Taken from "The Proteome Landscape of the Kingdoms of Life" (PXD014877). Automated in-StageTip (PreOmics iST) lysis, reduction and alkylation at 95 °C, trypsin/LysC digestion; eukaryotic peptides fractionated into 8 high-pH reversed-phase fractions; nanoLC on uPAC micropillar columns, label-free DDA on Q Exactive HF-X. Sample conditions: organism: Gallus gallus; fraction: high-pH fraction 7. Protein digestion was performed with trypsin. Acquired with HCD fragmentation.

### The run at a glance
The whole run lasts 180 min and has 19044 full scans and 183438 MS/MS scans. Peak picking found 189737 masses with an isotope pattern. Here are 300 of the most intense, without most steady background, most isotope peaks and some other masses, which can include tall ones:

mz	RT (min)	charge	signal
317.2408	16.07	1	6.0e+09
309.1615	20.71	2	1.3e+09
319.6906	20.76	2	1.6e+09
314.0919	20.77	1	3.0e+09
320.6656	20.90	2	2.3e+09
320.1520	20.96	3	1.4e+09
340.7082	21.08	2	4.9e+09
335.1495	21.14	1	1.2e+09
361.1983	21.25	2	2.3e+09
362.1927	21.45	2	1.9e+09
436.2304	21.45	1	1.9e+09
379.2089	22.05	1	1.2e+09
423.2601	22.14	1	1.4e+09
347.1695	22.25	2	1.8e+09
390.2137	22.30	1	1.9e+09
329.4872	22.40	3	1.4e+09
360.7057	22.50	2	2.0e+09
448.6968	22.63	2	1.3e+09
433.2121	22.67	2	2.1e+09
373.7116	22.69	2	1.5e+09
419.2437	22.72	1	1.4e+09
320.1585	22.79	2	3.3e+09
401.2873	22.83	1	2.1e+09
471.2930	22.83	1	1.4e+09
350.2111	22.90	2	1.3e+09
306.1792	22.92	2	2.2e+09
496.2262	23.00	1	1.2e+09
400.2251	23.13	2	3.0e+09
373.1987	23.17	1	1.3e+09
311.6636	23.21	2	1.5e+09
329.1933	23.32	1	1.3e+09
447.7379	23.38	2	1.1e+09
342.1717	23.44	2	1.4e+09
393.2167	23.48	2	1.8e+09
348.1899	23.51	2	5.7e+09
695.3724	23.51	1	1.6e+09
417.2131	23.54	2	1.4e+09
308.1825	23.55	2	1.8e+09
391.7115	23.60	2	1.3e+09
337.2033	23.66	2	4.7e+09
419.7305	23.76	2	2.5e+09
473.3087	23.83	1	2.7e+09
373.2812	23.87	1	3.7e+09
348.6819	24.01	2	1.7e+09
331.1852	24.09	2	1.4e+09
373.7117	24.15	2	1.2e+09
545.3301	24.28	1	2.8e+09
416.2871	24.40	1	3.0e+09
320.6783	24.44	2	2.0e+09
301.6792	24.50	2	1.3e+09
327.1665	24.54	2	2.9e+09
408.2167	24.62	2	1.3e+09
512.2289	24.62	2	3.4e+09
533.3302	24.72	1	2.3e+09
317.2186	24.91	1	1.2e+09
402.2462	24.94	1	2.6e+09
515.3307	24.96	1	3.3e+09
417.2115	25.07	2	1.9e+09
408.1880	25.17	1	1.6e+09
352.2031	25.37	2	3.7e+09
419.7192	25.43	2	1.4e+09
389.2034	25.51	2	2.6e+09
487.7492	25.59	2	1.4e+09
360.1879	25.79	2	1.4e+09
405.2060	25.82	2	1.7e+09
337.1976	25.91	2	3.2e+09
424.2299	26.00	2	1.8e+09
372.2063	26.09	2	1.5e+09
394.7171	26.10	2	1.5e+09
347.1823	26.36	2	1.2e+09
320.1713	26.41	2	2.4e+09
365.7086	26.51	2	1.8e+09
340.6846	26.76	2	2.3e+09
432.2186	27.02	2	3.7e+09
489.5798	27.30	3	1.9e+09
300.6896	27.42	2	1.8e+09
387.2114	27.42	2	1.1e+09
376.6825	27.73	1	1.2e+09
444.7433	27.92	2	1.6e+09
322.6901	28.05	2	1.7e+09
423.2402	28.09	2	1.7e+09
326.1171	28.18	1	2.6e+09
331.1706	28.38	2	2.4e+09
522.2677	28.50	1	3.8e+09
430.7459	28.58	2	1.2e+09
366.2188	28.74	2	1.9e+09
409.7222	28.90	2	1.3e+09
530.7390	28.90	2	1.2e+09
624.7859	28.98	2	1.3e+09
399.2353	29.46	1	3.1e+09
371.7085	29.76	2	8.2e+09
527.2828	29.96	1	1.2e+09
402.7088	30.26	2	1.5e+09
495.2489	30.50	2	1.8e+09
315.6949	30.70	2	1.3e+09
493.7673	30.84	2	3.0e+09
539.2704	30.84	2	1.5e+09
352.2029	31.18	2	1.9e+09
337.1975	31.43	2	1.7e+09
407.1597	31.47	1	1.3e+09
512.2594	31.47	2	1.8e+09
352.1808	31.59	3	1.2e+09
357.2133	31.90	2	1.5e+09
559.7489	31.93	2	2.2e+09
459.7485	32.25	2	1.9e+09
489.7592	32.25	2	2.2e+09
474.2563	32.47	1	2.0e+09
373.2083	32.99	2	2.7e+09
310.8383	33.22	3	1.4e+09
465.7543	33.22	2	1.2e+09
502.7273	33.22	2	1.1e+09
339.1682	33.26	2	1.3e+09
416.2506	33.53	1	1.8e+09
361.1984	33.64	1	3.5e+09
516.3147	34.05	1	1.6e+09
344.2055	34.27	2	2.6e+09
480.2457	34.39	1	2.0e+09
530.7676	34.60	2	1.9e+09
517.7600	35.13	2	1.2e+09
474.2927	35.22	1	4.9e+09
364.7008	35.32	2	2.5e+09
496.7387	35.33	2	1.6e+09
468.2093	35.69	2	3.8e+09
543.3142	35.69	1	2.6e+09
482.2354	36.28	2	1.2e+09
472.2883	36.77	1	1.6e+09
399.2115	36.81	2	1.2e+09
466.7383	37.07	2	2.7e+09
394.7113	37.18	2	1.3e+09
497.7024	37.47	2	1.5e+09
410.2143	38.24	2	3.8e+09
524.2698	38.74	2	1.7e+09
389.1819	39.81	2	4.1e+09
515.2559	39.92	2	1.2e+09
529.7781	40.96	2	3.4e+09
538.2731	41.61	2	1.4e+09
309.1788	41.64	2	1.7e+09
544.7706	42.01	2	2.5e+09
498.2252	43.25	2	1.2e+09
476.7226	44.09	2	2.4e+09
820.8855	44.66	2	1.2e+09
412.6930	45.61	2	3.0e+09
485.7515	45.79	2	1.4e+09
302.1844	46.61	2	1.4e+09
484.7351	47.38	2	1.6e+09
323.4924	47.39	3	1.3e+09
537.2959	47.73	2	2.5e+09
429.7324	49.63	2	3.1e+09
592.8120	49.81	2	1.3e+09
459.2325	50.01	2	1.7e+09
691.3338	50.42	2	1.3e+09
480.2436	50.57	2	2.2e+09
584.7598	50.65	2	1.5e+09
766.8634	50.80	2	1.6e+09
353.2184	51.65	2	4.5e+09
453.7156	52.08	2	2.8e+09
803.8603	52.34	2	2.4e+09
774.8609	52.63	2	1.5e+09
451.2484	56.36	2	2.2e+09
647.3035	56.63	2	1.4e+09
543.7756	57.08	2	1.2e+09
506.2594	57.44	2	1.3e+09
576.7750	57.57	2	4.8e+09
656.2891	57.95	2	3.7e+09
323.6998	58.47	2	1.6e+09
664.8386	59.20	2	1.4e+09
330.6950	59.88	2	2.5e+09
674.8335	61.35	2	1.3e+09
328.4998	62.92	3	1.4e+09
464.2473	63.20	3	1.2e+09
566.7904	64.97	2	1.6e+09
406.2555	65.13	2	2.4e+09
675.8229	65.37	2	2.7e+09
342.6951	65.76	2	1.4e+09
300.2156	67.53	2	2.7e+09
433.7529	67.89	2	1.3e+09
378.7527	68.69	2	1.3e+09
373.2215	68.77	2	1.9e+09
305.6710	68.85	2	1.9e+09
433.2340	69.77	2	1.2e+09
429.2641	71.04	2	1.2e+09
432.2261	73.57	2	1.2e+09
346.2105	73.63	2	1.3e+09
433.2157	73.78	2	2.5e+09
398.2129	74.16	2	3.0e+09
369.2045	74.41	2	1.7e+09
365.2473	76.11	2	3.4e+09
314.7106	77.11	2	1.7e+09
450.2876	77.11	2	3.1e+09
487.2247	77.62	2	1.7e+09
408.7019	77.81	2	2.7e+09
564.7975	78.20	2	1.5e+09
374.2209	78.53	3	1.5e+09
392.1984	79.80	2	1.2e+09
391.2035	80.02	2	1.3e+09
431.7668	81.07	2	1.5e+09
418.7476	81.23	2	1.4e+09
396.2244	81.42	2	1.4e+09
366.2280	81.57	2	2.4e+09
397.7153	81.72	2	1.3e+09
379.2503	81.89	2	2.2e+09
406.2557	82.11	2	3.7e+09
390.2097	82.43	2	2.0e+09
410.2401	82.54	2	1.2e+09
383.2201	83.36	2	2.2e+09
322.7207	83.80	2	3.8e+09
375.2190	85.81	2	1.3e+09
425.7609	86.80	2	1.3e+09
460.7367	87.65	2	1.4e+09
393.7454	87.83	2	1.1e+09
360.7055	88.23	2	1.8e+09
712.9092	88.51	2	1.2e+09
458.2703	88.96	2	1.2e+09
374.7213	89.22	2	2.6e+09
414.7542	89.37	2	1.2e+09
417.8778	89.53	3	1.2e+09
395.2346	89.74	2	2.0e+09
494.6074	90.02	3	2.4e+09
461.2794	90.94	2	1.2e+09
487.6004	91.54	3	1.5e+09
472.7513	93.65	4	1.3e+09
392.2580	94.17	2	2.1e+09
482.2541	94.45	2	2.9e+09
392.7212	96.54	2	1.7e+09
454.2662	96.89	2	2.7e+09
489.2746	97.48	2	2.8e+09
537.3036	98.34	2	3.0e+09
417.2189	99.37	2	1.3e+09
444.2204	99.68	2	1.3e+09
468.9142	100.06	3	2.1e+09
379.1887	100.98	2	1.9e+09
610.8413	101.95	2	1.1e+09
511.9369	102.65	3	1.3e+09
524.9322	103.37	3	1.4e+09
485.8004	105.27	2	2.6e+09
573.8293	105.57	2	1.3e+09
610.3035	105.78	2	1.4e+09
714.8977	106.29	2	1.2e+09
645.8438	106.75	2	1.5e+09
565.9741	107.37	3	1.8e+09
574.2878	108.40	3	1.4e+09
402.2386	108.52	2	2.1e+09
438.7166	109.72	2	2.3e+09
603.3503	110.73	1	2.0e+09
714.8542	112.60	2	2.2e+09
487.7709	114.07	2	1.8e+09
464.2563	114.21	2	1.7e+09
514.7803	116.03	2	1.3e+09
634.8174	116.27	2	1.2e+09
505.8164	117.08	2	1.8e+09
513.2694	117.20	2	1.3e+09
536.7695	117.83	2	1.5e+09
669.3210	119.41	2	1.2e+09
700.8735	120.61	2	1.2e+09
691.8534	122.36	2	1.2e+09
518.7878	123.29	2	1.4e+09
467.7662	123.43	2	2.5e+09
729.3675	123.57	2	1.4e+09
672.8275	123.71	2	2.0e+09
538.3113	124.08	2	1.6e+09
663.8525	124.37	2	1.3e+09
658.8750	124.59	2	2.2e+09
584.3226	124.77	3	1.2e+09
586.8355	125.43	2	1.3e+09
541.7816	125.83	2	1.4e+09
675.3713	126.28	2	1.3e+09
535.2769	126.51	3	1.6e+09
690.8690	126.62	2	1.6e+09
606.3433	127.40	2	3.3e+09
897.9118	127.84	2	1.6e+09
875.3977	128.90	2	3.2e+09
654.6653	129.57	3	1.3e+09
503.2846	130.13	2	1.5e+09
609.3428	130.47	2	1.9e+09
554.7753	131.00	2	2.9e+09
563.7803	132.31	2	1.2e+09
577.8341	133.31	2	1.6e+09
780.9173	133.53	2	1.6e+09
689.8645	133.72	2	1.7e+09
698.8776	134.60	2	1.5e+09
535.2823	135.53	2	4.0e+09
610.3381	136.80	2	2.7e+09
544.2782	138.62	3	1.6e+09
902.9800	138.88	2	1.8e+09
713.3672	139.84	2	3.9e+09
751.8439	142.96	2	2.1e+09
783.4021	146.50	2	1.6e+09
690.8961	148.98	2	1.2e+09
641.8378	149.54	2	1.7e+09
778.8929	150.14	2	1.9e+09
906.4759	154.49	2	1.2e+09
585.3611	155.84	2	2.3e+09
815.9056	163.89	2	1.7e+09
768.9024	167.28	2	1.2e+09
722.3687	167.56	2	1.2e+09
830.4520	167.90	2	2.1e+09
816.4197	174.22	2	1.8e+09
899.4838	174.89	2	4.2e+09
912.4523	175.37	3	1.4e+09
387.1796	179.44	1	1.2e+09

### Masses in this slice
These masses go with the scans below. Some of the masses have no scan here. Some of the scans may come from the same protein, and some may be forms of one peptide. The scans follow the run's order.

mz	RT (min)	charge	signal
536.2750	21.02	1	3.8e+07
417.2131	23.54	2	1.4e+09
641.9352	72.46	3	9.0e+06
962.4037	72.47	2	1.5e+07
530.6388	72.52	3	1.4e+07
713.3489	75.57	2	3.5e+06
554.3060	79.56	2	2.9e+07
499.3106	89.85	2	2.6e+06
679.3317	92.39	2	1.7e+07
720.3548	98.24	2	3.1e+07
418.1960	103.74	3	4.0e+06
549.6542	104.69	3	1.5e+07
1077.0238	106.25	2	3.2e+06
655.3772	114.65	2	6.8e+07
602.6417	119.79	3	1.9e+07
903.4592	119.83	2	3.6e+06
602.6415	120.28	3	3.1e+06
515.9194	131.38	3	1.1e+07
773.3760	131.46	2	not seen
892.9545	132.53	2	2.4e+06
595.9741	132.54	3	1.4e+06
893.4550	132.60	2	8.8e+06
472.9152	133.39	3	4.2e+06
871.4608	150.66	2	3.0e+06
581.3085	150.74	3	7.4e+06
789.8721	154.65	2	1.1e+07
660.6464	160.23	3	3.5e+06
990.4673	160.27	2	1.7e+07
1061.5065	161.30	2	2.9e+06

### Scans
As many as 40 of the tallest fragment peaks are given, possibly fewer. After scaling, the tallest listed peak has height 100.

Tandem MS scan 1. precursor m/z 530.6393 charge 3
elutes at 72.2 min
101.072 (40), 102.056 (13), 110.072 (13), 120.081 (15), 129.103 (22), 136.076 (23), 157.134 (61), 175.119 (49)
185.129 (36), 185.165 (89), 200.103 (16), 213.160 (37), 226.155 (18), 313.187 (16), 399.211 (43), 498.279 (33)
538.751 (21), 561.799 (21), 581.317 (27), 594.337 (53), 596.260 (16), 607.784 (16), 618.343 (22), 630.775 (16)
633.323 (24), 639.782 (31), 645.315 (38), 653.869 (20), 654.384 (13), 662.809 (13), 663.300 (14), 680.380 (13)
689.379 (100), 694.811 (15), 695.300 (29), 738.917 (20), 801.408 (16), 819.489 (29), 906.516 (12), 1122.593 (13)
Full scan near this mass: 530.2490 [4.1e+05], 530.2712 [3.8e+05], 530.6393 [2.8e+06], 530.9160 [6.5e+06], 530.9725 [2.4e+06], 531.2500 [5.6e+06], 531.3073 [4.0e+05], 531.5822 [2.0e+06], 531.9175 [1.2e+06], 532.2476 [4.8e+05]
Assignment: IVAAITDSPKPPPQR
Probability: 0.99
Other contenders: none
From: 6-phosphogluconolactonase (PGLS, A0A8V0XIK3)
Fragment assignments: 101.07 (immonium Q); 157.13 (internal AI-28); 175.12 (y1); 185.13 (internal AI); 185.17 (a2); 213.16 (b2); 226.16 (internal PK); 313.19 (internal SPK); 561.80 (y10^2); 594.34 (y5); 618.34 (y11^2); 680.38 (y13-18^2); 689.38 (y13^2); 738.92 (y14^2); 819.49 (y7); 906.52 (y8); 1122.59 (y10)

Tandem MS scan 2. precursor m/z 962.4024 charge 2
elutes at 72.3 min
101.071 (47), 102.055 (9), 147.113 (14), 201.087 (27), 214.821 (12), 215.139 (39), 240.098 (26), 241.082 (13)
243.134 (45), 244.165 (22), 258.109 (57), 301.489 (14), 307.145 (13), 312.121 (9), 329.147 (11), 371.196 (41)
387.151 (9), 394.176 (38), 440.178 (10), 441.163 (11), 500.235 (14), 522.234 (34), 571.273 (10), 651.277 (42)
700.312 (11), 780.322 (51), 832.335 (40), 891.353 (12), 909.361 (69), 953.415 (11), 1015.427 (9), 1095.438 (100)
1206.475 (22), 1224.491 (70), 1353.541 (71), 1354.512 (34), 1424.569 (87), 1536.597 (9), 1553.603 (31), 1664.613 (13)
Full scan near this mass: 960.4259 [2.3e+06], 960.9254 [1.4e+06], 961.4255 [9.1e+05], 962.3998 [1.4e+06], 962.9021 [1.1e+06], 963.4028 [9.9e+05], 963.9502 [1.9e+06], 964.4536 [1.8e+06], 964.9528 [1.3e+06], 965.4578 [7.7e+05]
Assignment: LEQEAEEWEEEQSC(cam)K
Probability: 0.99
Other contenders: none
From: Ubiquitin carboxyl-terminal hydrolase 28 (USP28, Q5ZID5)
Fragment assignments: 101.07 (immonium Q); 102.06 (immonium E); 147.11 (y1); 201.09 (internal EA); 215.14 (a2); 240.10 (internal EQ-18); 243.13 (b2); 258.11 (internal EQ); 307.15 (y2); 329.15 (internal QEA); 371.20 (b3); 387.15 (internal EQE); 394.18 (y3); 500.24 (b4); 522.23 (y4); 571.27 (b5); 651.28 (y5); 700.31 (b6); 780.32 (y6); 832.34 (y13-18^2); 891.35 (y7-18); 909.36 (y7); 1015.43 (b8); 1095.44 (y8); 1206.48 (y9-18); 1224.49 (y9); 1353.54 (y10); 1424.57 (y11); 1536.60 (y12-17); 1553.60 (y12); 1664.61 (y13-17)

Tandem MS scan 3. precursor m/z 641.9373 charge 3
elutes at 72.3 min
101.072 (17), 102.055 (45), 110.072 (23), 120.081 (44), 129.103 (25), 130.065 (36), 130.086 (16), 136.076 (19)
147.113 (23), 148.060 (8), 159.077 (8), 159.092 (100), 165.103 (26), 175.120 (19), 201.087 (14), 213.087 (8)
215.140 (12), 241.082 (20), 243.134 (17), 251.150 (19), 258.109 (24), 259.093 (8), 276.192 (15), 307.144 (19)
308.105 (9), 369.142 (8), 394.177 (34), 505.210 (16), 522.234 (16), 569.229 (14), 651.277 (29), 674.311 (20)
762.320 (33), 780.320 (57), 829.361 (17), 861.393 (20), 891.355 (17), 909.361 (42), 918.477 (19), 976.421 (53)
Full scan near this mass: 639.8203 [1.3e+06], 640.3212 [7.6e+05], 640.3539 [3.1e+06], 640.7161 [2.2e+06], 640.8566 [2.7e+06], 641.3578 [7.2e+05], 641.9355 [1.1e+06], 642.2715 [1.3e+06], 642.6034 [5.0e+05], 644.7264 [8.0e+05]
Same neutral mass as scan 2, at another charge and at about the same time. Recurring here: that scan's b2, y1, y2, y3, y4, y5, y6 and y7.
Assignment: LEQEAEEWEEEQSC(cam)K
Probability: 0.99
Other contenders: none
From: Ubiquitin carboxyl-terminal hydrolase 28 (USP28, Q5ZID5)
Fragment assignments: 101.07 (immonium Q); 102.06 (immonium E); 129.10 (y1-18); 130.09 (y1-17); 147.11 (y1); 159.09 (immonium W); 201.09 (internal EA); 215.14 (a2); 241.08 (internal EE-18); 243.13 (b2); 258.11 (internal EQ); 259.09 (internal EE); 307.14 (y2); 394.18 (y3); 505.21 (y4-17); 522.23 (y4); 651.28 (y5); 780.32 (y6); 829.36 (b7); 891.36 (y7-18); 909.36 (y7)

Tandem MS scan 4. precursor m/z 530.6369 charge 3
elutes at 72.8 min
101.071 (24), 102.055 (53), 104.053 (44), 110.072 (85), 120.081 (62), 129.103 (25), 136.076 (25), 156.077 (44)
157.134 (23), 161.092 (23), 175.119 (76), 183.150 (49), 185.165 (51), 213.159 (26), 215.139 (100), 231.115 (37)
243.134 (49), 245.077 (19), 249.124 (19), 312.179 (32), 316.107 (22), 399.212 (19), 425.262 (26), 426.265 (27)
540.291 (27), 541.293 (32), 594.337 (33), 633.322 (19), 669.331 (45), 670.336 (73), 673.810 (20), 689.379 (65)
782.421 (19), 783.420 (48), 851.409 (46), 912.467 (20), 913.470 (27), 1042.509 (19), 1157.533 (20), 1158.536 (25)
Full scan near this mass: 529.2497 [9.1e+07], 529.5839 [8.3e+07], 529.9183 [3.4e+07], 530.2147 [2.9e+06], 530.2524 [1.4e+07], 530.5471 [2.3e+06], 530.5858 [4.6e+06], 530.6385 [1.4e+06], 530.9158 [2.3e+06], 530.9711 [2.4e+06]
Same precursor as scan 1. Shared peaks include that scan's b2, y1, y5 and y13^2.
Assignment: IVAAITDSPKPPPQR
Probability: 0.60
Other contenders: none
From: 6-phosphogluconolactonase (PGLS, A0A8V0XIK3), if the peptide is right
Fragment assignments: 101.07 (immonium Q); 175.12 (y1); 185.17 (a2); 213.16 (b2); 594.34 (y5); 689.38 (y13^2)

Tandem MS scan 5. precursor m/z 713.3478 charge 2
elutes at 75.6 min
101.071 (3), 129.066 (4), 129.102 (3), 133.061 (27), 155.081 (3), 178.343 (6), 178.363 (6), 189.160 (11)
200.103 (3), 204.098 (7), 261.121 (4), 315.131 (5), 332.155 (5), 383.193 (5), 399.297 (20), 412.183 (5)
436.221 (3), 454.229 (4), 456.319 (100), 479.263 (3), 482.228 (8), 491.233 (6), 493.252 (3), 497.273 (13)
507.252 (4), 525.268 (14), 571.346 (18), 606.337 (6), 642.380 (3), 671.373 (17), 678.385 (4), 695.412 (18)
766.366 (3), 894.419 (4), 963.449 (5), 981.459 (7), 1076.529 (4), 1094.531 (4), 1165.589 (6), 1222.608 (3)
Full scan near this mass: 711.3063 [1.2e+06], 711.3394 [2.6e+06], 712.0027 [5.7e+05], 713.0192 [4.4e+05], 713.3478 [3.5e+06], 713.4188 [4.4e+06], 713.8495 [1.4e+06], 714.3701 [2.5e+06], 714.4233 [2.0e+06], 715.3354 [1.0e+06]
Assignment: GAVHQLC(cam)QSLAGAN
Probability: 0.99
Other contenders: none
From: Dihydropteridine reductase (QDPR, A0A8V0Y9C4)
Fragment assignments: 101.07 (a2); 129.07 (b2); 133.06 (y1); 200.10 (internal AGA); 204.10 (y2); 261.12 (y3); 315.13 (y4-17); 332.16 (y4); 482.23 (b9-18^2); 491.23 (b9^2); 493.25 (b5); 606.34 (b6); 766.37 (b7); 894.42 (b8); 963.45 (b9-18); 981.46 (b9); 1076.53 (b10-18); 1094.53 (b10); 1165.59 (b11); 1222.61 (b12)

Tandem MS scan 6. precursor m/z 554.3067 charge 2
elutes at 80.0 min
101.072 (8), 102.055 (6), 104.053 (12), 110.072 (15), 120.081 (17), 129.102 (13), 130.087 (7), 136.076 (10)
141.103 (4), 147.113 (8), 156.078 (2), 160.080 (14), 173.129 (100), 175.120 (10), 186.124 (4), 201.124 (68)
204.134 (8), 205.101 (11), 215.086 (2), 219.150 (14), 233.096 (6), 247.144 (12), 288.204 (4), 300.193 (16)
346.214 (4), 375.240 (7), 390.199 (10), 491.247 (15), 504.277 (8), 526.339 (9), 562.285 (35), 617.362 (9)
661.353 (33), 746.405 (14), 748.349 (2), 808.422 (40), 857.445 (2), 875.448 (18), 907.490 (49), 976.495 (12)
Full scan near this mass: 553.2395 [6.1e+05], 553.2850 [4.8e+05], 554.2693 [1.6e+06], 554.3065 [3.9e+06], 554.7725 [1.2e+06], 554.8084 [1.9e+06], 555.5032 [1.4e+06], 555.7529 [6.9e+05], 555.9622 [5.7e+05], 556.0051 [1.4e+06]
Assignment: TVVFVATGEGK
Probability: 0.99
Other contenders: none
From: 6-phosphogluconolactonase (PGLS, A0A8V0XIK3)
Fragment assignments: 102.06 (immonium E); 120.08 (immonium F); 129.10 (y1-18); 130.09 (y1-17); 147.11 (y1); 173.13 (a2); 186.12 (y2-18); 201.12 (b2); 204.13 (y2); 219.15 (internal VF-28); 247.14 (internal VF); 300.19 (b3); 346.21 (internal VVF); 390.20 (y4); 491.25 (y5); 562.29 (y6); 617.36 (b6); 661.35 (y7); 808.42 (y8); 907.49 (y9)
Likely also present: MTEELESLR [z=2] - 175.12 (y1); 233.10 (b2); 288.20 (y2); 504.28 (y4); 746.41 (y6); 875.45 (y7); 976.50 (y8)

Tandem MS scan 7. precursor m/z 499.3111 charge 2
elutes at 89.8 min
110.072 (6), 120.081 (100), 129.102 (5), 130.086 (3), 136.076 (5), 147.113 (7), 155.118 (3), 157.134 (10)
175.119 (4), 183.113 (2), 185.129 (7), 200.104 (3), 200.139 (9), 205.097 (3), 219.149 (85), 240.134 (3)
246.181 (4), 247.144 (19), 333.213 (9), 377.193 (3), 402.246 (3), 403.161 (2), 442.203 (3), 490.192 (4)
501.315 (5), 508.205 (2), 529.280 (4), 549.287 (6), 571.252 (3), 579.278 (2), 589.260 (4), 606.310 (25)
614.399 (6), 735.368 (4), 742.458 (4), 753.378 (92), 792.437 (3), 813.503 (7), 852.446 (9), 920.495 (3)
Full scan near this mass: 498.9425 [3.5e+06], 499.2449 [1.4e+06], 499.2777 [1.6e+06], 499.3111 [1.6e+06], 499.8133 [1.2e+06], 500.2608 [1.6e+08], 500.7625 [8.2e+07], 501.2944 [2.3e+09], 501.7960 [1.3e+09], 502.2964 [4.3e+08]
Assignment: ALAQLVVQR
Probability: 0.90
Other contenders: none
From: 6-phosphogluconolactonase (PGLS, A0A8V0XIK3)
Fragment assignments: 157.13 (a2); 175.12 (y1); 185.13 (b2); 402.25 (y3); 501.32 (y4); 614.40 (y5); 742.46 (y6); 813.50 (y7)

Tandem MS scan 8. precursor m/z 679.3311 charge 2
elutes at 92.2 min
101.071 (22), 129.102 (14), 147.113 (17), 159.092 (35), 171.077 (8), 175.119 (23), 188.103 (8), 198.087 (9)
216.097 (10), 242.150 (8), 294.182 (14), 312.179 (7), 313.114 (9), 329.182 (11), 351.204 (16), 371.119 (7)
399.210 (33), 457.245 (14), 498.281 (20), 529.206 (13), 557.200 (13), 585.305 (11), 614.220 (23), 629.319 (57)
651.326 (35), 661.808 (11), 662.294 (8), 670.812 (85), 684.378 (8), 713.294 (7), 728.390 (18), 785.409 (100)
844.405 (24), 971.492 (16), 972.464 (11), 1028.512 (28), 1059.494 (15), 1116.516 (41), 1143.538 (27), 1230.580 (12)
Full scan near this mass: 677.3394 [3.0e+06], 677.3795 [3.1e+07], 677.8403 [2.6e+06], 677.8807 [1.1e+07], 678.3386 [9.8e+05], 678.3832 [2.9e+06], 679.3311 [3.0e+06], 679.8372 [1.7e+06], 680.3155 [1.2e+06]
Assignment: GALGSQC(cam)VQYFK
Probability: 0.99
Other contenders: none
From: Dihydropteridine reductase (QDPR, A0A8V0Y9C4)
Fragment assignments: 101.07 (a2); 129.10 (y1-18); 147.11 (y1); 242.15 (b3); 294.18 (y2); 329.18 (internal ALGS); 457.25 (y3); 585.31 (y4); 684.38 (y5); 844.41 (y6); 972.46 (y7); 1059.49 (y8); 1116.52 (y9)

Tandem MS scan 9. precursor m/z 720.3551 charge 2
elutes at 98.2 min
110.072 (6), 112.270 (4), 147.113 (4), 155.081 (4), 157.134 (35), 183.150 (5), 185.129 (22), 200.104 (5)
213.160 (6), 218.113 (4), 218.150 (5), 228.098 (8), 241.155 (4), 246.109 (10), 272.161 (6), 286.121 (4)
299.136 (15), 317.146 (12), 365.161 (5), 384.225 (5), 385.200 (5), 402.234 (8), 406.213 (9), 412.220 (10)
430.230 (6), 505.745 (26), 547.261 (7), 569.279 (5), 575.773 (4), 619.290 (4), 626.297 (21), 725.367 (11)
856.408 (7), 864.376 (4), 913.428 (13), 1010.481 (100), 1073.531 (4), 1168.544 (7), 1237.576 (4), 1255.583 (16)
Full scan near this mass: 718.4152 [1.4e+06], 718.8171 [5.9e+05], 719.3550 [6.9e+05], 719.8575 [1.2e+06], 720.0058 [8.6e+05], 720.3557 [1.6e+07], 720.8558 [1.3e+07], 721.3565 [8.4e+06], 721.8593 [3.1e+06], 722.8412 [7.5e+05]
Assignment: ALSGTPGMVGYGMAK
Probability: 0.99
Other contenders: none
From: Dihydropteridine reductase (QDPR, A0A8V0Y9C4)
Fragment assignments: 147.11 (y1); 155.08 (internal PG); 157.13 (a2); 185.13 (b2); 218.15 (y2); 228.10 (internal SGT-18); 246.11 (internal SGT); 272.16 (b3); 286.12 (internal PGM); 402.23 (a5); 406.21 (y4); 412.22 (b5-18); 430.23 (b5); 505.75 (y10^2); 547.26 (y11-18^2); 569.28 (y5); 575.77 (y12-18^2); 619.29 (y13-18^2); 626.30 (y6); 725.37 (y7); 856.41 (y8); 913.43 (y9); 1010.48 (y10); 1168.54 (y12); 1237.58 (y13-18); 1255.58 (y13)

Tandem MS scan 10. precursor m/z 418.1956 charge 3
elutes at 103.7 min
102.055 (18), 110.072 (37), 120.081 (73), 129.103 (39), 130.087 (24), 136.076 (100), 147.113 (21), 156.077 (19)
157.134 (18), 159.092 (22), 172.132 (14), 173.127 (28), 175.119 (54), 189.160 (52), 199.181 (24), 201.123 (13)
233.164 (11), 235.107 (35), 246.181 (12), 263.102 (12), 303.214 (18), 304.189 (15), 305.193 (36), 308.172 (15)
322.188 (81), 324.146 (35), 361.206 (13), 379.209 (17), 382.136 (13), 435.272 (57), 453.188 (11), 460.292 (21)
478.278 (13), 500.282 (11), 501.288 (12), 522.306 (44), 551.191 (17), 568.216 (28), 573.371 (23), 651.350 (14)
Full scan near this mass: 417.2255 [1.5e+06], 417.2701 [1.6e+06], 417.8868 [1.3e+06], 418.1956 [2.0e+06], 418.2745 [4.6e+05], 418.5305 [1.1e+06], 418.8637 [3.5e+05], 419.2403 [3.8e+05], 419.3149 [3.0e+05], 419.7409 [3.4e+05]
Assignment: WHEDYSLFR
Probability: 0.99
Other contenders: none
From: Ubiquitin carboxyl-terminal hydrolase 28 (USP28, Q5ZID5)
Fragment assignments: 102.06 (immonium E); 110.07 (immonium H); 120.08 (immonium F); 136.08 (immonium Y); 159.09 (immonium W); 173.13 (internal SL-28); 175.12 (y1); 201.12 (internal SL); 322.19 (y2); 324.15 (b2); 382.14 (internal HED); 435.27 (y3); 453.19 (b3); 522.31 (y4); 568.22 (b4)

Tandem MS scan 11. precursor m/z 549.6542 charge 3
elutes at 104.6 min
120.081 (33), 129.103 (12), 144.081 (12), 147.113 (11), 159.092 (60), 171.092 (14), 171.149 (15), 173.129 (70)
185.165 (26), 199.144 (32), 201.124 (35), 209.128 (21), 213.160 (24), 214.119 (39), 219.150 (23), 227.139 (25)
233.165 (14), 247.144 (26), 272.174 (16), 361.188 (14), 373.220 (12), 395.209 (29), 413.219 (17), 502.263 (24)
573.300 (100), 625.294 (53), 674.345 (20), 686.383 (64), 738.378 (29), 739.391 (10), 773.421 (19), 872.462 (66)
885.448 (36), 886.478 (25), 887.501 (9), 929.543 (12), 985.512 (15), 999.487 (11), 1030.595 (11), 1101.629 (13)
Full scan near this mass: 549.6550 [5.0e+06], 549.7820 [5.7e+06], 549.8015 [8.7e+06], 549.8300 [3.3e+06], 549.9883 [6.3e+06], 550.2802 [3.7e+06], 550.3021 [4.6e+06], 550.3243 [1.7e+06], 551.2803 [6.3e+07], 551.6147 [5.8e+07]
Assignment: TVVFVATGEGK(cam)AAVLK
Probability: 0.30
Other contenders: none
From: 6-phosphogluconolactonase (PGLS, A0A8V0XIK3), if the peptide is right
Fragment assignments: 120.08 (immonium F); 129.10 (y1-18); 147.11 (y1); 173.13 (a2); 201.12 (b2); 929.54 (y9); 1030.60 (y10); 1101.63 (y11)

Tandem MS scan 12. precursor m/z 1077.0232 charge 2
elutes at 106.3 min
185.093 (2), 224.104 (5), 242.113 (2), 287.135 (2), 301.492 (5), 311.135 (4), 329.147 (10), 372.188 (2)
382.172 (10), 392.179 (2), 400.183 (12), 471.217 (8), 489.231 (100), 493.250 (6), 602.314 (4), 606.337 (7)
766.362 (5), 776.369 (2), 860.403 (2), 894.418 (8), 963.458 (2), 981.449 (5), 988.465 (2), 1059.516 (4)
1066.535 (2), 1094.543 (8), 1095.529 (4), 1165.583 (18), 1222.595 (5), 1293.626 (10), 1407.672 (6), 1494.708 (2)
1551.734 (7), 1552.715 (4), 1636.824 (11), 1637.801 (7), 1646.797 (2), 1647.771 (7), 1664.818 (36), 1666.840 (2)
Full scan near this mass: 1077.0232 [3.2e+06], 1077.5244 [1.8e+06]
Against scan 5, the neutral mass is about 727.35 Da heavier. The peaks in common include scan 5's b5, b6, b7, b8, b9, b10, b11 and b12. Shifted by that mass: that scan's y1 to 860.40 (y10 here), y3 to 988.47 (y12 here), y4 to 1059.52 (y13 here).
Assignment: GAVHQLC(cam)QSLAGANSGLPSGSAA
Probability: 0.99
Other contenders: none
From: Dihydropteridine reductase (QDPR, A0A8V0Y9C4)
Fragment assignments: 185.09 (internal PS); 224.10 (internal PSG-18); 242.11 (internal PSG); 287.14 (y4-18); 329.15 (internal PSGS); 372.19 (internal NSGL); 392.18 (y5); 400.18 (internal PSGSA); 471.22 (y6-18); 489.23 (y6); 493.25 (b5); 602.31 (y7); 606.34 (b6); 766.36 (b7); 776.37 (b16^2); 860.40 (y10); 894.42 (b8); 963.46 (y20^2); 981.45 (b9); 988.47 (y12); 1059.52 (y13); 1094.54 (b10); 1165.58 (b11); 1222.60 (b12); 1293.63 (b13); 1407.67 (b14); 1494.71 (b15); 1551.73 (b16); 1636.82 (a17); 1646.80 (b17-18); 1647.77 (b17-17); 1664.82 (b17)

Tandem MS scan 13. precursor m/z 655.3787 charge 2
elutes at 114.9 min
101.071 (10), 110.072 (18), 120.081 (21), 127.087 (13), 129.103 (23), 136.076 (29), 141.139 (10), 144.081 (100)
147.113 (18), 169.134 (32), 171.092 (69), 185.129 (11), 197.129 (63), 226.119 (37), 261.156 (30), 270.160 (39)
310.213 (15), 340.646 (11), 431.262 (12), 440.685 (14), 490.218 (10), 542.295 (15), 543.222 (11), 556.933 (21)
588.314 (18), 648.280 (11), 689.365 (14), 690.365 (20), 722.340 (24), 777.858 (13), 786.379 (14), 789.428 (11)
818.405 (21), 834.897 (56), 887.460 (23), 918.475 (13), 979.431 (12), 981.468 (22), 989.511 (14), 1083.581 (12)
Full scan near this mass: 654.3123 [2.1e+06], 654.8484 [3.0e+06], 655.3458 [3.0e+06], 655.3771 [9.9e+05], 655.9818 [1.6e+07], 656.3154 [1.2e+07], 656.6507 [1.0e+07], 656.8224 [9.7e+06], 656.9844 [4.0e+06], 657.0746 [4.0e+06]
Assignment: ILPVTLDTPANR
Probability: 0.45
Other contenders: none
From: Dihydropteridine reductase (QDPR, A0A8V0Y9C4), if the peptide is right
Fragment assignments: 542.30 (y10^2); 887.46 (y8); 1083.58 (y10)

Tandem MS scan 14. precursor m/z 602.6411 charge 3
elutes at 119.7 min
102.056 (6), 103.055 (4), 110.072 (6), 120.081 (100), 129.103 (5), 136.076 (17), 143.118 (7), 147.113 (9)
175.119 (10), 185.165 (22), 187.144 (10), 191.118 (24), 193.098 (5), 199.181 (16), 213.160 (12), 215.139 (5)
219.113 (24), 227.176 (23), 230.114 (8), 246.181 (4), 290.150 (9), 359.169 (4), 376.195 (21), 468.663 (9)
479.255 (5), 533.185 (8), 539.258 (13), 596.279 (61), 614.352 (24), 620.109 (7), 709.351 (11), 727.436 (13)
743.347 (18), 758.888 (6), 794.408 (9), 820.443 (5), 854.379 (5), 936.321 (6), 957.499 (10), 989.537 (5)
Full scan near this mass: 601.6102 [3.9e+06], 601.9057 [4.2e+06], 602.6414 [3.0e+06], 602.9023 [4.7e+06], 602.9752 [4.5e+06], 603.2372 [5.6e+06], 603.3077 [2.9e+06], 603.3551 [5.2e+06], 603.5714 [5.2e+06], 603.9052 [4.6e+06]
Assignment: FAAVMESIHDASTVTVK
Probability: 0.90
Other contenders: none
From: Ubiquitin carboxyl-terminal hydrolase 28 (USP28, Q5ZID5)
Fragment assignments: 102.06 (immonium E); 110.07 (immonium H); 120.08 (immonium F); 129.10 (y1-18); 147.11 (y1); 191.12 (a2); 215.14 (y4-17^2); 219.11 (b2); 246.18 (y2); 290.15 (b3); 479.26 (y9^2); 709.35 (y13^2); 758.89 (y14^2); 794.41 (y15^2); 820.44 (y8); 957.50 (y9)

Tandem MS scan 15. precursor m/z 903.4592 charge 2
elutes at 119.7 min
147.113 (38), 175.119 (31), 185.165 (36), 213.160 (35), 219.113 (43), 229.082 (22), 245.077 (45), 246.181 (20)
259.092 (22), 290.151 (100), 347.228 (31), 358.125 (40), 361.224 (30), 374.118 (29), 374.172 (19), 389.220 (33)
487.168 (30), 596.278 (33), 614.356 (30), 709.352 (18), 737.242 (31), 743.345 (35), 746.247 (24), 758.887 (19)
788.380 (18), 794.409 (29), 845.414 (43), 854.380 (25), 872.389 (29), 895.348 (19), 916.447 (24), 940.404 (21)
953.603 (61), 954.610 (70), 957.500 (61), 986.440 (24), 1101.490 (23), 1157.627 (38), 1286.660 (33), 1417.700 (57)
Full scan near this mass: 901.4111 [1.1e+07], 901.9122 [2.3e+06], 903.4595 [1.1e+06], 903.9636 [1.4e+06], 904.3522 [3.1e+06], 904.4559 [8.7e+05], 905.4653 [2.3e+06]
Same neutral mass as scan 14, at another charge and at about the same time. The peaks in common include scan 14's b2, b3, y1, y2, y9, y13^2, y14^2 and y15^2.
Assignment: FAAVMESIHDASTVTVK
Probability: 0.99
Other contenders: none
From: Ubiquitin carboxyl-terminal hydrolase 28 (USP28, Q5ZID5)
Fragment assignments: 147.11 (y1); 219.11 (b2); 246.18 (y2); 290.15 (b3); 347.23 (y3); 361.22 (a4); 389.22 (b4); 709.35 (y13^2); 758.89 (y14^2); 794.41 (y15^2); 957.50 (y9); 1157.63 (y11); 1286.66 (y12); 1417.70 (y13)

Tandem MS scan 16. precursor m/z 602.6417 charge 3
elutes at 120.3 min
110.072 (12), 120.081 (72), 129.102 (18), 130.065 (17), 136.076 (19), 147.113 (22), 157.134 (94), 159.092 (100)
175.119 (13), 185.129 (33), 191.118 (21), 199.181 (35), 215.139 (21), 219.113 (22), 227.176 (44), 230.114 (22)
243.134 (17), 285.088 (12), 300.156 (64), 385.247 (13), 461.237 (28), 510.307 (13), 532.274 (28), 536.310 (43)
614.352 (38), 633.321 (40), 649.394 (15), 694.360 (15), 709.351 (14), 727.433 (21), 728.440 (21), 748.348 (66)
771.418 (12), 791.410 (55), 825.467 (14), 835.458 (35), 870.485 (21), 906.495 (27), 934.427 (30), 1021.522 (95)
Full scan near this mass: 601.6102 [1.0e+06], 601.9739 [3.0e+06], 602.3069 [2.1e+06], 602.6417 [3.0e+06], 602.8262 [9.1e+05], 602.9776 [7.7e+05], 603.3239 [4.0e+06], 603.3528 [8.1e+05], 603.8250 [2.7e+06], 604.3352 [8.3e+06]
Same neutral mass as scan 15, at another charge. Shared peaks include scan 15's b2, y1 and y13^2.
Assignment: FAAVMESIHDASTVTVK
Probability: 0.60
Other contenders: none
From: Ubiquitin carboxyl-terminal hydrolase 28 (USP28, Q5ZID5), if the peptide is right
Fragment assignments: 110.07 (immonium H); 120.08 (immonium F); 129.10 (y1-18); 147.11 (y1); 191.12 (a2); 215.14 (y4-17^2); 219.11 (b2); 709.35 (y13^2)

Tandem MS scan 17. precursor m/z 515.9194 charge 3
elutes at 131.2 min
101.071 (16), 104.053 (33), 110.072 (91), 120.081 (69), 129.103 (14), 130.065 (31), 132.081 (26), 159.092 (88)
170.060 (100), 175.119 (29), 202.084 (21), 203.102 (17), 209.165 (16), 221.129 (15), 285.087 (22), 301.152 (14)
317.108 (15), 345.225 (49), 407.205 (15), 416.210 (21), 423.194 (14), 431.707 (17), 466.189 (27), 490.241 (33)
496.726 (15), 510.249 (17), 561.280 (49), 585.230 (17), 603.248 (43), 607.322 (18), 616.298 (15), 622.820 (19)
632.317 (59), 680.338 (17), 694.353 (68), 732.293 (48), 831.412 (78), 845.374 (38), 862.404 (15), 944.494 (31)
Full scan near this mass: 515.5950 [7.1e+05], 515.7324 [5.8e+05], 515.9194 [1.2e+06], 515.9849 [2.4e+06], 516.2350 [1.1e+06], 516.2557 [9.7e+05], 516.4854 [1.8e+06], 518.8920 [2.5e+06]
Assignment: WDSNVIHSFDIGR
Probability: 0.99
Other contenders: none
From: StAR related lipid transfer domain containing 10 (A0A8V0XCG4)
Fragment assignments: 110.07 (immonium H); 120.08 (immonium F); 159.09 (immonium W); 175.12 (y1); 202.08 (internal SN); 301.15 (internal SNV); 317.11 (internal DSN); 345.23 (y3); 407.21 (y7-18^2); 416.21 (y7^2); 510.25 (parent-17^3); 585.23 (b5-17); 607.32 (y5); 622.82 (y11^2); 680.34 (y12^2); 694.35 (y6); 831.41 (y7); 944.49 (y8)

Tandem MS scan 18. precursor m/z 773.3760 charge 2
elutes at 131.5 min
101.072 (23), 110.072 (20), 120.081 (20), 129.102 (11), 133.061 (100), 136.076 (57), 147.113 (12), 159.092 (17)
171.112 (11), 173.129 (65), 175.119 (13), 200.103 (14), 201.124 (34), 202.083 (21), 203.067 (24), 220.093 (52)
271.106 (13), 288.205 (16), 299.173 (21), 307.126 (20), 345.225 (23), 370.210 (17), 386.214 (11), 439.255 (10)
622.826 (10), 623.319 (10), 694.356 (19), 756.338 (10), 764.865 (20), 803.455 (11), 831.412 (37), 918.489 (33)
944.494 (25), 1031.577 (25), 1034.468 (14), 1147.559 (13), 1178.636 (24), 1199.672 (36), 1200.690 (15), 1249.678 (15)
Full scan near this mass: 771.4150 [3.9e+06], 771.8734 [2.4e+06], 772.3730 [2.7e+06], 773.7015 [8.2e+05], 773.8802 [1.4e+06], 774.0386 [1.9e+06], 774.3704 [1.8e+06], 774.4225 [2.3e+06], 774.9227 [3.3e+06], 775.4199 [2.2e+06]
The same neutral mass as scan 17, in a different charge state and at about the same time. Recurring here: that scan's y1, y3, y6, y7, y8 and y11^2.
Assignment: WDSNVIHSFDIGR
Probability: 0.99
Other contenders: none
From: StAR related lipid transfer domain containing 10 (A0A8V0XCG4)
Fragment assignments: 110.07 (immonium H); 120.08 (immonium F); 159.09 (immonium W); 175.12 (y1); 345.23 (y3); 622.83 (y11^2); 694.36 (y6); 764.87 (parent-17^2); 831.41 (y7); 944.49 (y8)

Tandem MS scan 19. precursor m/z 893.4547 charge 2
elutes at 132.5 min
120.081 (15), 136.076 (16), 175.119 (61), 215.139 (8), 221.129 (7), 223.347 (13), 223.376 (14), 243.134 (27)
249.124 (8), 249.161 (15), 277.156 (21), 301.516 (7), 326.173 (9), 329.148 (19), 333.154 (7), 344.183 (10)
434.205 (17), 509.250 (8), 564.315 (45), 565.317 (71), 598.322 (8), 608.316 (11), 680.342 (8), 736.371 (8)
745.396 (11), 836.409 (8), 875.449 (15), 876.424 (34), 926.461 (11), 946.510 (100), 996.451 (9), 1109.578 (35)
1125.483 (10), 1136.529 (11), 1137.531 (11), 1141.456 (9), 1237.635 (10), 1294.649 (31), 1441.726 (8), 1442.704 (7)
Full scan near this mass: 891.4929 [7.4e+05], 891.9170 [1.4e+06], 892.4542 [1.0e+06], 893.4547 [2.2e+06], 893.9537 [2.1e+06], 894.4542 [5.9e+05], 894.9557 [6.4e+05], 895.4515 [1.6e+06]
Assignment: IETFGQYPLQVNGYR as its M+1 isotope
Probability: 0.99
Other contenders: none
From: Ubiquitin carboxyl-terminal hydrolase 28 (USP28, Q5ZID5)
Fragment assignments: 120.08 (immonium F); 136.08 (immonium Y); 175.12 (y1); 215.14 (a2); 221.13 (internal TF-28); 243.13 (b2); 249.12 (internal TF); 326.17 (b3-18); 333.15 (internal FGQ); 344.18 (b3); 434.21 (internal TFGQ); 509.25 (y4); 608.32 (y5); 736.37 (y6); 836.41 (y14^2); 946.51 (y8); 1109.58 (y9); 1237.64 (y10); 1294.65 (y11); 1441.73 (y12)

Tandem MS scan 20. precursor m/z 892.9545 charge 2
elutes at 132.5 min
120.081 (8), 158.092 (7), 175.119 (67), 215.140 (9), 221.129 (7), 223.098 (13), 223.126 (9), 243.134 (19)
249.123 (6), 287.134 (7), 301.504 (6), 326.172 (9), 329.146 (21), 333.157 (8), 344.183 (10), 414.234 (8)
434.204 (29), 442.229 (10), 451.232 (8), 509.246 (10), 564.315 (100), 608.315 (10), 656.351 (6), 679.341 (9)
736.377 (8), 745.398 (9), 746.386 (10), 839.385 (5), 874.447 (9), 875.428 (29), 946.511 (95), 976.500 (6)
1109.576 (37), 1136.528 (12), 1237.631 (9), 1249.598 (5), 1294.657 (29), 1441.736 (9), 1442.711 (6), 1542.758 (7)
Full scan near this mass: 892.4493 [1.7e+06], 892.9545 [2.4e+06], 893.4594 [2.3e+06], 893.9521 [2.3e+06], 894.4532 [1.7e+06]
Assignment: IETFGQYPLQVNGYR
Probability: 0.99
Other contenders: none
From: Ubiquitin carboxyl-terminal hydrolase 28 (USP28, Q5ZID5)
Fragment assignments: 120.08 (immonium F); 158.09 (y1-17); 175.12 (y1); 215.14 (a2); 221.13 (internal TF-28); 243.13 (b2); 249.12 (internal TF); 326.17 (b3-18); 333.16 (internal FGQ); 344.18 (b3); 434.20 (internal TFGQ); 509.25 (y4); 608.32 (y5); 736.38 (y6); 839.39 (b7); 946.51 (y8); 1109.58 (y9); 1237.63 (y10); 1294.66 (y11); 1441.74 (y12); 1542.76 (y13)

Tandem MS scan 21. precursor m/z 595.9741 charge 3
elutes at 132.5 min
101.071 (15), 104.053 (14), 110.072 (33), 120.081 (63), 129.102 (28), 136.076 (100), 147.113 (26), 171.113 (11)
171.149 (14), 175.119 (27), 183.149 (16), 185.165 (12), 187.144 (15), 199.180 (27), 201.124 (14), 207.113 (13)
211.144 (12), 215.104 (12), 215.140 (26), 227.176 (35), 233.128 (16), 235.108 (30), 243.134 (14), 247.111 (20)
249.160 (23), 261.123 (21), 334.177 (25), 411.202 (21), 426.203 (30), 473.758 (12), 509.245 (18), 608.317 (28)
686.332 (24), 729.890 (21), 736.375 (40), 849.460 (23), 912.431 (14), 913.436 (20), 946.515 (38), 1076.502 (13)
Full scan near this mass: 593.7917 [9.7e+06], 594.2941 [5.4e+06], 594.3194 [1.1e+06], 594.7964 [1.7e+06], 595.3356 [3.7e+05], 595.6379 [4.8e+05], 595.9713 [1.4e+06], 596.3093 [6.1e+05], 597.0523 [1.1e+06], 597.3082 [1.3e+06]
Assignment: IETFGQYPLQVNGYR as its M+1 isotope
Probability: 0.99
Other contenders: none
From: Ubiquitin carboxyl-terminal hydrolase 28 (USP28, Q5ZID5)
Fragment assignments: 101.07 (immonium Q); 120.08 (immonium F); 136.08 (immonium Y); 175.12 (y1); 183.15 (internal PL-28); 211.14 (internal PL); 215.14 (a2); 233.13 (internal YP-28); 243.13 (b2); 261.12 (internal YP); 473.76 (y8^2); 509.25 (y4); 608.32 (y5); 736.38 (y6); 849.46 (y7); 946.52 (y8)

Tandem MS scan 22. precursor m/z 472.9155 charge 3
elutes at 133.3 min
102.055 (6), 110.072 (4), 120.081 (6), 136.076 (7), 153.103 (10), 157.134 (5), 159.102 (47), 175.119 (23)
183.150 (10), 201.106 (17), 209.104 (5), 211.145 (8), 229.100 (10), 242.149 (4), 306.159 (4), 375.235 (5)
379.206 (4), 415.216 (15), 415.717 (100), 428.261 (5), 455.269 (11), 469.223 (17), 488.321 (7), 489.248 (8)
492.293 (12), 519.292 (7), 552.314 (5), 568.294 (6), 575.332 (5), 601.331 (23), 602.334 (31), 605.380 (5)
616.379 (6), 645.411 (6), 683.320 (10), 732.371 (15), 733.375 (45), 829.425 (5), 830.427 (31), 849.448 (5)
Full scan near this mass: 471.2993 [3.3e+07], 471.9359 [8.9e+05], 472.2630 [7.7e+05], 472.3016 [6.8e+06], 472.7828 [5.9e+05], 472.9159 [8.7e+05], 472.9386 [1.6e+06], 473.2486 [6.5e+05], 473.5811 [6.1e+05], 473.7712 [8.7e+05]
Assignment: AHLGLLEDVYMR
Probability: 0.99
Other contenders: none
From: Uncharacterized protein (LOC101748084, A0A8V0XGS3)
Fragment assignments: 102.06 (immonium E); 110.07 (immonium H); 136.08 (immonium Y); 175.12 (y1); 209.10 (b2); 306.16 (y2); 379.21 (b4); 469.22 (y3); 492.29 (b5); 568.29 (y4); 605.38 (b6); 683.32 (y5); 849.45 (b8)

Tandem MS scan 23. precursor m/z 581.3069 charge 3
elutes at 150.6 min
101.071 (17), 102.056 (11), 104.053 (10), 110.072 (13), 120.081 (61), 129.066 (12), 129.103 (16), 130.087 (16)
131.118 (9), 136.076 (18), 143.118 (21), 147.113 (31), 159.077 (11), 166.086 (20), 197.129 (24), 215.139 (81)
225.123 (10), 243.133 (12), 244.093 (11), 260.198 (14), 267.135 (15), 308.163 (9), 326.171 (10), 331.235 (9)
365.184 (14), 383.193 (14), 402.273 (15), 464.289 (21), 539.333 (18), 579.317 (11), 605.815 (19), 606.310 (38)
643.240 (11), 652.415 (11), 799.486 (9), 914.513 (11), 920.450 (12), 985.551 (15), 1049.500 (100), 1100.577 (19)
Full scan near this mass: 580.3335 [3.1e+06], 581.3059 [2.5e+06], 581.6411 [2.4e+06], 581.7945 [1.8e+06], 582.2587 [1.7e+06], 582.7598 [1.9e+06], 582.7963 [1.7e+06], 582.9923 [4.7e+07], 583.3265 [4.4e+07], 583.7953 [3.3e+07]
Assignment: EITGIQDADFLHAALK
Probability: 0.99
Other contenders: none
From: Ubiquitin carboxyl-terminal hydrolase 28 (USP28, Q5ZID5)
Fragment assignments: 101.07 (immonium Q); 102.06 (a1); 110.07 (immonium H); 120.08 (immonium F); 129.10 (y1-18); 130.09 (y1-17); 147.11 (y1); 159.08 (internal TG); 215.14 (a2); 225.12 (b2-18); 243.13 (b2); 244.09 (internal QD); 260.20 (y2); 326.17 (b3-18); 331.24 (y3); 383.19 (b4-18); 402.27 (y4); 539.33 (y5); 605.82 (y11-18^2); 606.31 (y11-17^2); 652.42 (y6); 799.49 (y7); 914.51 (y8); 985.55 (y9); 1100.58 (y10)

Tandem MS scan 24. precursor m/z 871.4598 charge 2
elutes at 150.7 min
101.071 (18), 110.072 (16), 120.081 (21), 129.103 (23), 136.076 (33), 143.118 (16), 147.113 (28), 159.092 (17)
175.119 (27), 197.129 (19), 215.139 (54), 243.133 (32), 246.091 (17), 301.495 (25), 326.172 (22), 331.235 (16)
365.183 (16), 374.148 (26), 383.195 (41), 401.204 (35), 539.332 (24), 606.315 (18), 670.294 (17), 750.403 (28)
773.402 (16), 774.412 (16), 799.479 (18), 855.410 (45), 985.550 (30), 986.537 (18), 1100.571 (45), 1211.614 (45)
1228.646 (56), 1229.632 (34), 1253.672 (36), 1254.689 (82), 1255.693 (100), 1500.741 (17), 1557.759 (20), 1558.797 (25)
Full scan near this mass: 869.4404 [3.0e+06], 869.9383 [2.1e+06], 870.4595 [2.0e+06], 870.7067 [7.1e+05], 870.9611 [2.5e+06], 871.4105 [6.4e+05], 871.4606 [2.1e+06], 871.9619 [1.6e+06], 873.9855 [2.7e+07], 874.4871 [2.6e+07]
The same neutral mass as scan 23, in a different charge state and at about the same time. Recurring here: that scan's b2, y1, y3, y5, y7, y9 and y10.
Assignment: EITGIQDADFLHAALK
Probability: 0.99
Other contenders: none
From: Ubiquitin carboxyl-terminal hydrolase 28 (USP28, Q5ZID5)
Fragment assignments: 101.07 (immonium Q); 110.07 (immonium H); 120.08 (immonium F); 129.10 (y1-18); 147.11 (y1); 215.14 (a2); 243.13 (b2); 326.17 (b3-18); 331.24 (y3); 383.20 (b4-18); 401.20 (b4); 539.33 (y5); 606.32 (y11-17^2); 750.40 (y14^2); 799.48 (y7); 985.55 (y9); 1100.57 (y10); 1211.61 (y11-17); 1228.65 (y11)

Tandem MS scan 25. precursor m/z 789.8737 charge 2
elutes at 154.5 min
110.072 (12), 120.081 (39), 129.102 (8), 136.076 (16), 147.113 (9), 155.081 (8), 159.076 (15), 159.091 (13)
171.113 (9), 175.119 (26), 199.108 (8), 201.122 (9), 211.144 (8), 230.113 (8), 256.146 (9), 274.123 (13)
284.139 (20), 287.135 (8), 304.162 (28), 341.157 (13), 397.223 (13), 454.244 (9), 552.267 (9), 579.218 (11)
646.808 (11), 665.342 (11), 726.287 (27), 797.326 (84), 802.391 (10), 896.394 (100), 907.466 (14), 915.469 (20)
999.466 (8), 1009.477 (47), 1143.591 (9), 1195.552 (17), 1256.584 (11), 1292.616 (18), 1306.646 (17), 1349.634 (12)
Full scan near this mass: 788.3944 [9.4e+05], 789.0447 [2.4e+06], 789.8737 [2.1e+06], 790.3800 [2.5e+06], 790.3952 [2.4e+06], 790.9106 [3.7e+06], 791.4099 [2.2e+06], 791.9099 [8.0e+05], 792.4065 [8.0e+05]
Assignment: TGAGPWLVAFC(cam)DER
Probability: 0.99
Other contenders: none
From: 6-phosphogluconolactonase (PGLS, A0A8V0XIK3)
Fragment assignments: 120.08 (immonium F); 155.08 (internal GP); 159.08 (b2); 159.09 (immonium W); 171.11 (internal VA); 175.12 (y1); 230.11 (b3); 256.15 (internal PW-28); 284.14 (internal PW); 287.14 (b4); 304.16 (y2); 397.22 (internal PWL); 454.24 (internal GPWL); 579.22 (y4); 646.81 (y10^2); 665.34 (b7-18); 726.29 (y5); 797.33 (y6); 896.39 (y7); 1009.48 (y8); 1195.55 (y9); 1292.62 (y10); 1349.63 (y11)

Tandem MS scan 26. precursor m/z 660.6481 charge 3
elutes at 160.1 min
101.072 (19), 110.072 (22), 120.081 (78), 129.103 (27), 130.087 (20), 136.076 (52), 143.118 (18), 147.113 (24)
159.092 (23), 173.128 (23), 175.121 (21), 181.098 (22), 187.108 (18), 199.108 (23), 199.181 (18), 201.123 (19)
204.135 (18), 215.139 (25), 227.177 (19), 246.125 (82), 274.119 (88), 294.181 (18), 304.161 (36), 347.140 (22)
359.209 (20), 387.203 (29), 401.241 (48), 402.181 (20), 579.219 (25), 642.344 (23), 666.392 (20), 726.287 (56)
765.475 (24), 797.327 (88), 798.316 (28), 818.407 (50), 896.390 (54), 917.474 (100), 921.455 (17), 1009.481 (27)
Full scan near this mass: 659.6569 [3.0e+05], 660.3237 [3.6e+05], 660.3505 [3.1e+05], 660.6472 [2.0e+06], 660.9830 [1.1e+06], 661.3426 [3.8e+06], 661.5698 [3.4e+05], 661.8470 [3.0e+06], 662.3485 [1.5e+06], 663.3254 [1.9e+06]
Compared with scan 25, the neutral mass is about 401.19 Da heavier. Recurring here: that scan's y1, y2, y4, y5, y6, y7 and y8.
Assignment: TTGAATGAGPWLVAFC(cam)DER
Probability: 0.90
Other contenders: none
From: 6-phosphogluconolactonase (PGLS, A0A8V0XIK3)
Fragment assignments: 120.08 (immonium F); 159.09 (immonium W); 175.12 (y1); 304.16 (y2); 579.22 (y4); 726.29 (y5); 797.33 (y6); 896.39 (y7); 1009.48 (y8)

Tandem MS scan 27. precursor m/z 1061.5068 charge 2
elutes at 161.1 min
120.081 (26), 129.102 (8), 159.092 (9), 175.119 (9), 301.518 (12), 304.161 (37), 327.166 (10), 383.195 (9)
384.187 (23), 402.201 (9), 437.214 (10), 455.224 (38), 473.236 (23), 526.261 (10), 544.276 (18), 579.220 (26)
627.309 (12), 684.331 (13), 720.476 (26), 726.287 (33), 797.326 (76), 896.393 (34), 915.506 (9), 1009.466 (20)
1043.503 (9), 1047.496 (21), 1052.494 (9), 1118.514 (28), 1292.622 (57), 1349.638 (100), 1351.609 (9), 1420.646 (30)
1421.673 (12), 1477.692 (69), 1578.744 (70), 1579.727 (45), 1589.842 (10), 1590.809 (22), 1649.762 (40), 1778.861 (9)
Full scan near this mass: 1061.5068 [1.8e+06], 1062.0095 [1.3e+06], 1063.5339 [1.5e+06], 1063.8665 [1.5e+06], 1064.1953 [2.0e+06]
Compared with scan 26, this peptide measures about 142.08 Da heavier. Shared peaks include that scan's y1, y2, y4, y5, y6, y7 and y8.
Assignment: AATTGAATGAGPWLVAFC(cam)DER
Probability: 0.99
Other contenders: none
From: 6-phosphogluconolactonase (PGLS, A0A8V0XIK3)
Fragment assignments: 120.08 (immonium F); 159.09 (immonium W); 175.12 (y1); 304.16 (y2); 327.17 (b4-18); 384.19 (b5-18); 402.20 (b5); 455.22 (b6-18); 473.24 (b6); 526.26 (b7-18); 544.28 (b7); 579.22 (y4); 627.31 (b8-18); 684.33 (b9-18); 726.29 (y5); 797.33 (y6); 896.39 (y7); 1009.47 (y8); 1052.49 (parent-18^2); 1292.62 (y10); 1349.64 (y11); 1420.65 (y12); 1477.69 (y13); 1578.74 (y14); 1649.76 (y15)

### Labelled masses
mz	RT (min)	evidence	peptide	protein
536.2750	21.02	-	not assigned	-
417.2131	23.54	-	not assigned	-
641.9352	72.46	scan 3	LEQEAEEWEEEQSC(cam)K	USP28
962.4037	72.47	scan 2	LEQEAEEWEEEQSC(cam)K	USP28
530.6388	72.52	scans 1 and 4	IVAAITDSPKPPPQR	PGLS
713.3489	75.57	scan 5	GAVHQLC(cam)QSLAGAN	QDPR
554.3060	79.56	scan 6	TVVFVATGEGK	PGLS
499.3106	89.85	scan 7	ALAQLVVQR	PGLS
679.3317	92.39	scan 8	GALGSQC(cam)VQYFK	QDPR
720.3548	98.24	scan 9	ALSGTPGMVGYGMAK	QDPR
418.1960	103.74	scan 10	WHEDYSLFR	USP28
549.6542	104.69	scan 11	TVVFVATGEGK(cam)AAVLK (only a guess)	PGLS, if the peptide is right
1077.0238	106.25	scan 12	GAVHQLC(cam)QSLAGANSGLPSGSAA	QDPR
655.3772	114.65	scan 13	ILPVTLDTPANR (only a guess)	QDPR, if the peptide is right
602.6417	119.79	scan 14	FAAVMESIHDASTVTVK	USP28
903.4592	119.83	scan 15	FAAVMESIHDASTVTVK	USP28
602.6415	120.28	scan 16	FAAVMESIHDASTVTVK (uncertain)	USP28, if the peptide is right
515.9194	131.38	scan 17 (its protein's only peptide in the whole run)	WDSNVIHSFDIGR	StAR related lipid transfer domain containing 10 (A0A8V0XCG4) (rests on one peptide)
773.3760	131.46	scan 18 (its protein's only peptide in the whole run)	WDSNVIHSFDIGR	StAR related lipid transfer domain containing 10 (A0A8V0XCG4) (rests on one peptide)
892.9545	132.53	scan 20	IETFGQYPLQVNGYR	USP28
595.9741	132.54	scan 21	IETFGQYPLQVNGYR as its M+1 isotope	USP28
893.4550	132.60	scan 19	IETFGQYPLQVNGYR as its M+1 isotope	USP28
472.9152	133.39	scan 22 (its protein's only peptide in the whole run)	AHLGLLEDVYMR	Uncharacterized protein (A0A8V0XGS3) (rests on one peptide)
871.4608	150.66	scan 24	EITGIQDADFLHAALK	USP28
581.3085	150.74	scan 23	EITGIQDADFLHAALK	USP28
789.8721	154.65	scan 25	TGAGPWLVAFC(cam)DER	PGLS
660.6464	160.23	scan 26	TTGAATGAGPWLVAFC(cam)DER	PGLS
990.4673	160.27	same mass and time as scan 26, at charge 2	TTGAATGAGPWLVAFC(cam)DER	PGLS
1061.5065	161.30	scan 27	AATTGAATGAGPWLVAFC(cam)DER	PGLS

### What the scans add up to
- Scans 1, 6, 7, 25, 26 and 27: 6 peptides of 6-phosphogluconolactonase (PGLS, A0A8V0XIK3). These scans cover residues 17-25, 53-73, 178-192 and 205-215 of its 265 residues. Scans 4 and 11 may belong here too.
- Scans 2, 3, 10, 14, 15, 19, 20, 21, 23 and 24: 5 peptides of Ubiquitin carboxyl-terminal hydrolase 28 (USP28, Q5ZID5). These scans cover residues 27-42, 304-318, 691-705, 857-865 and 1031-1047 of its 1047 residues. Scan 16 may belong here too.
- Scans 5, 8, 9 and 12: 4 peptides of Dihydropteridine reductase (QDPR, A0A8V0Y9C4). These scans cover residues 14-25 and 134-171 of its 249 residues. Scan 13 may belong here too.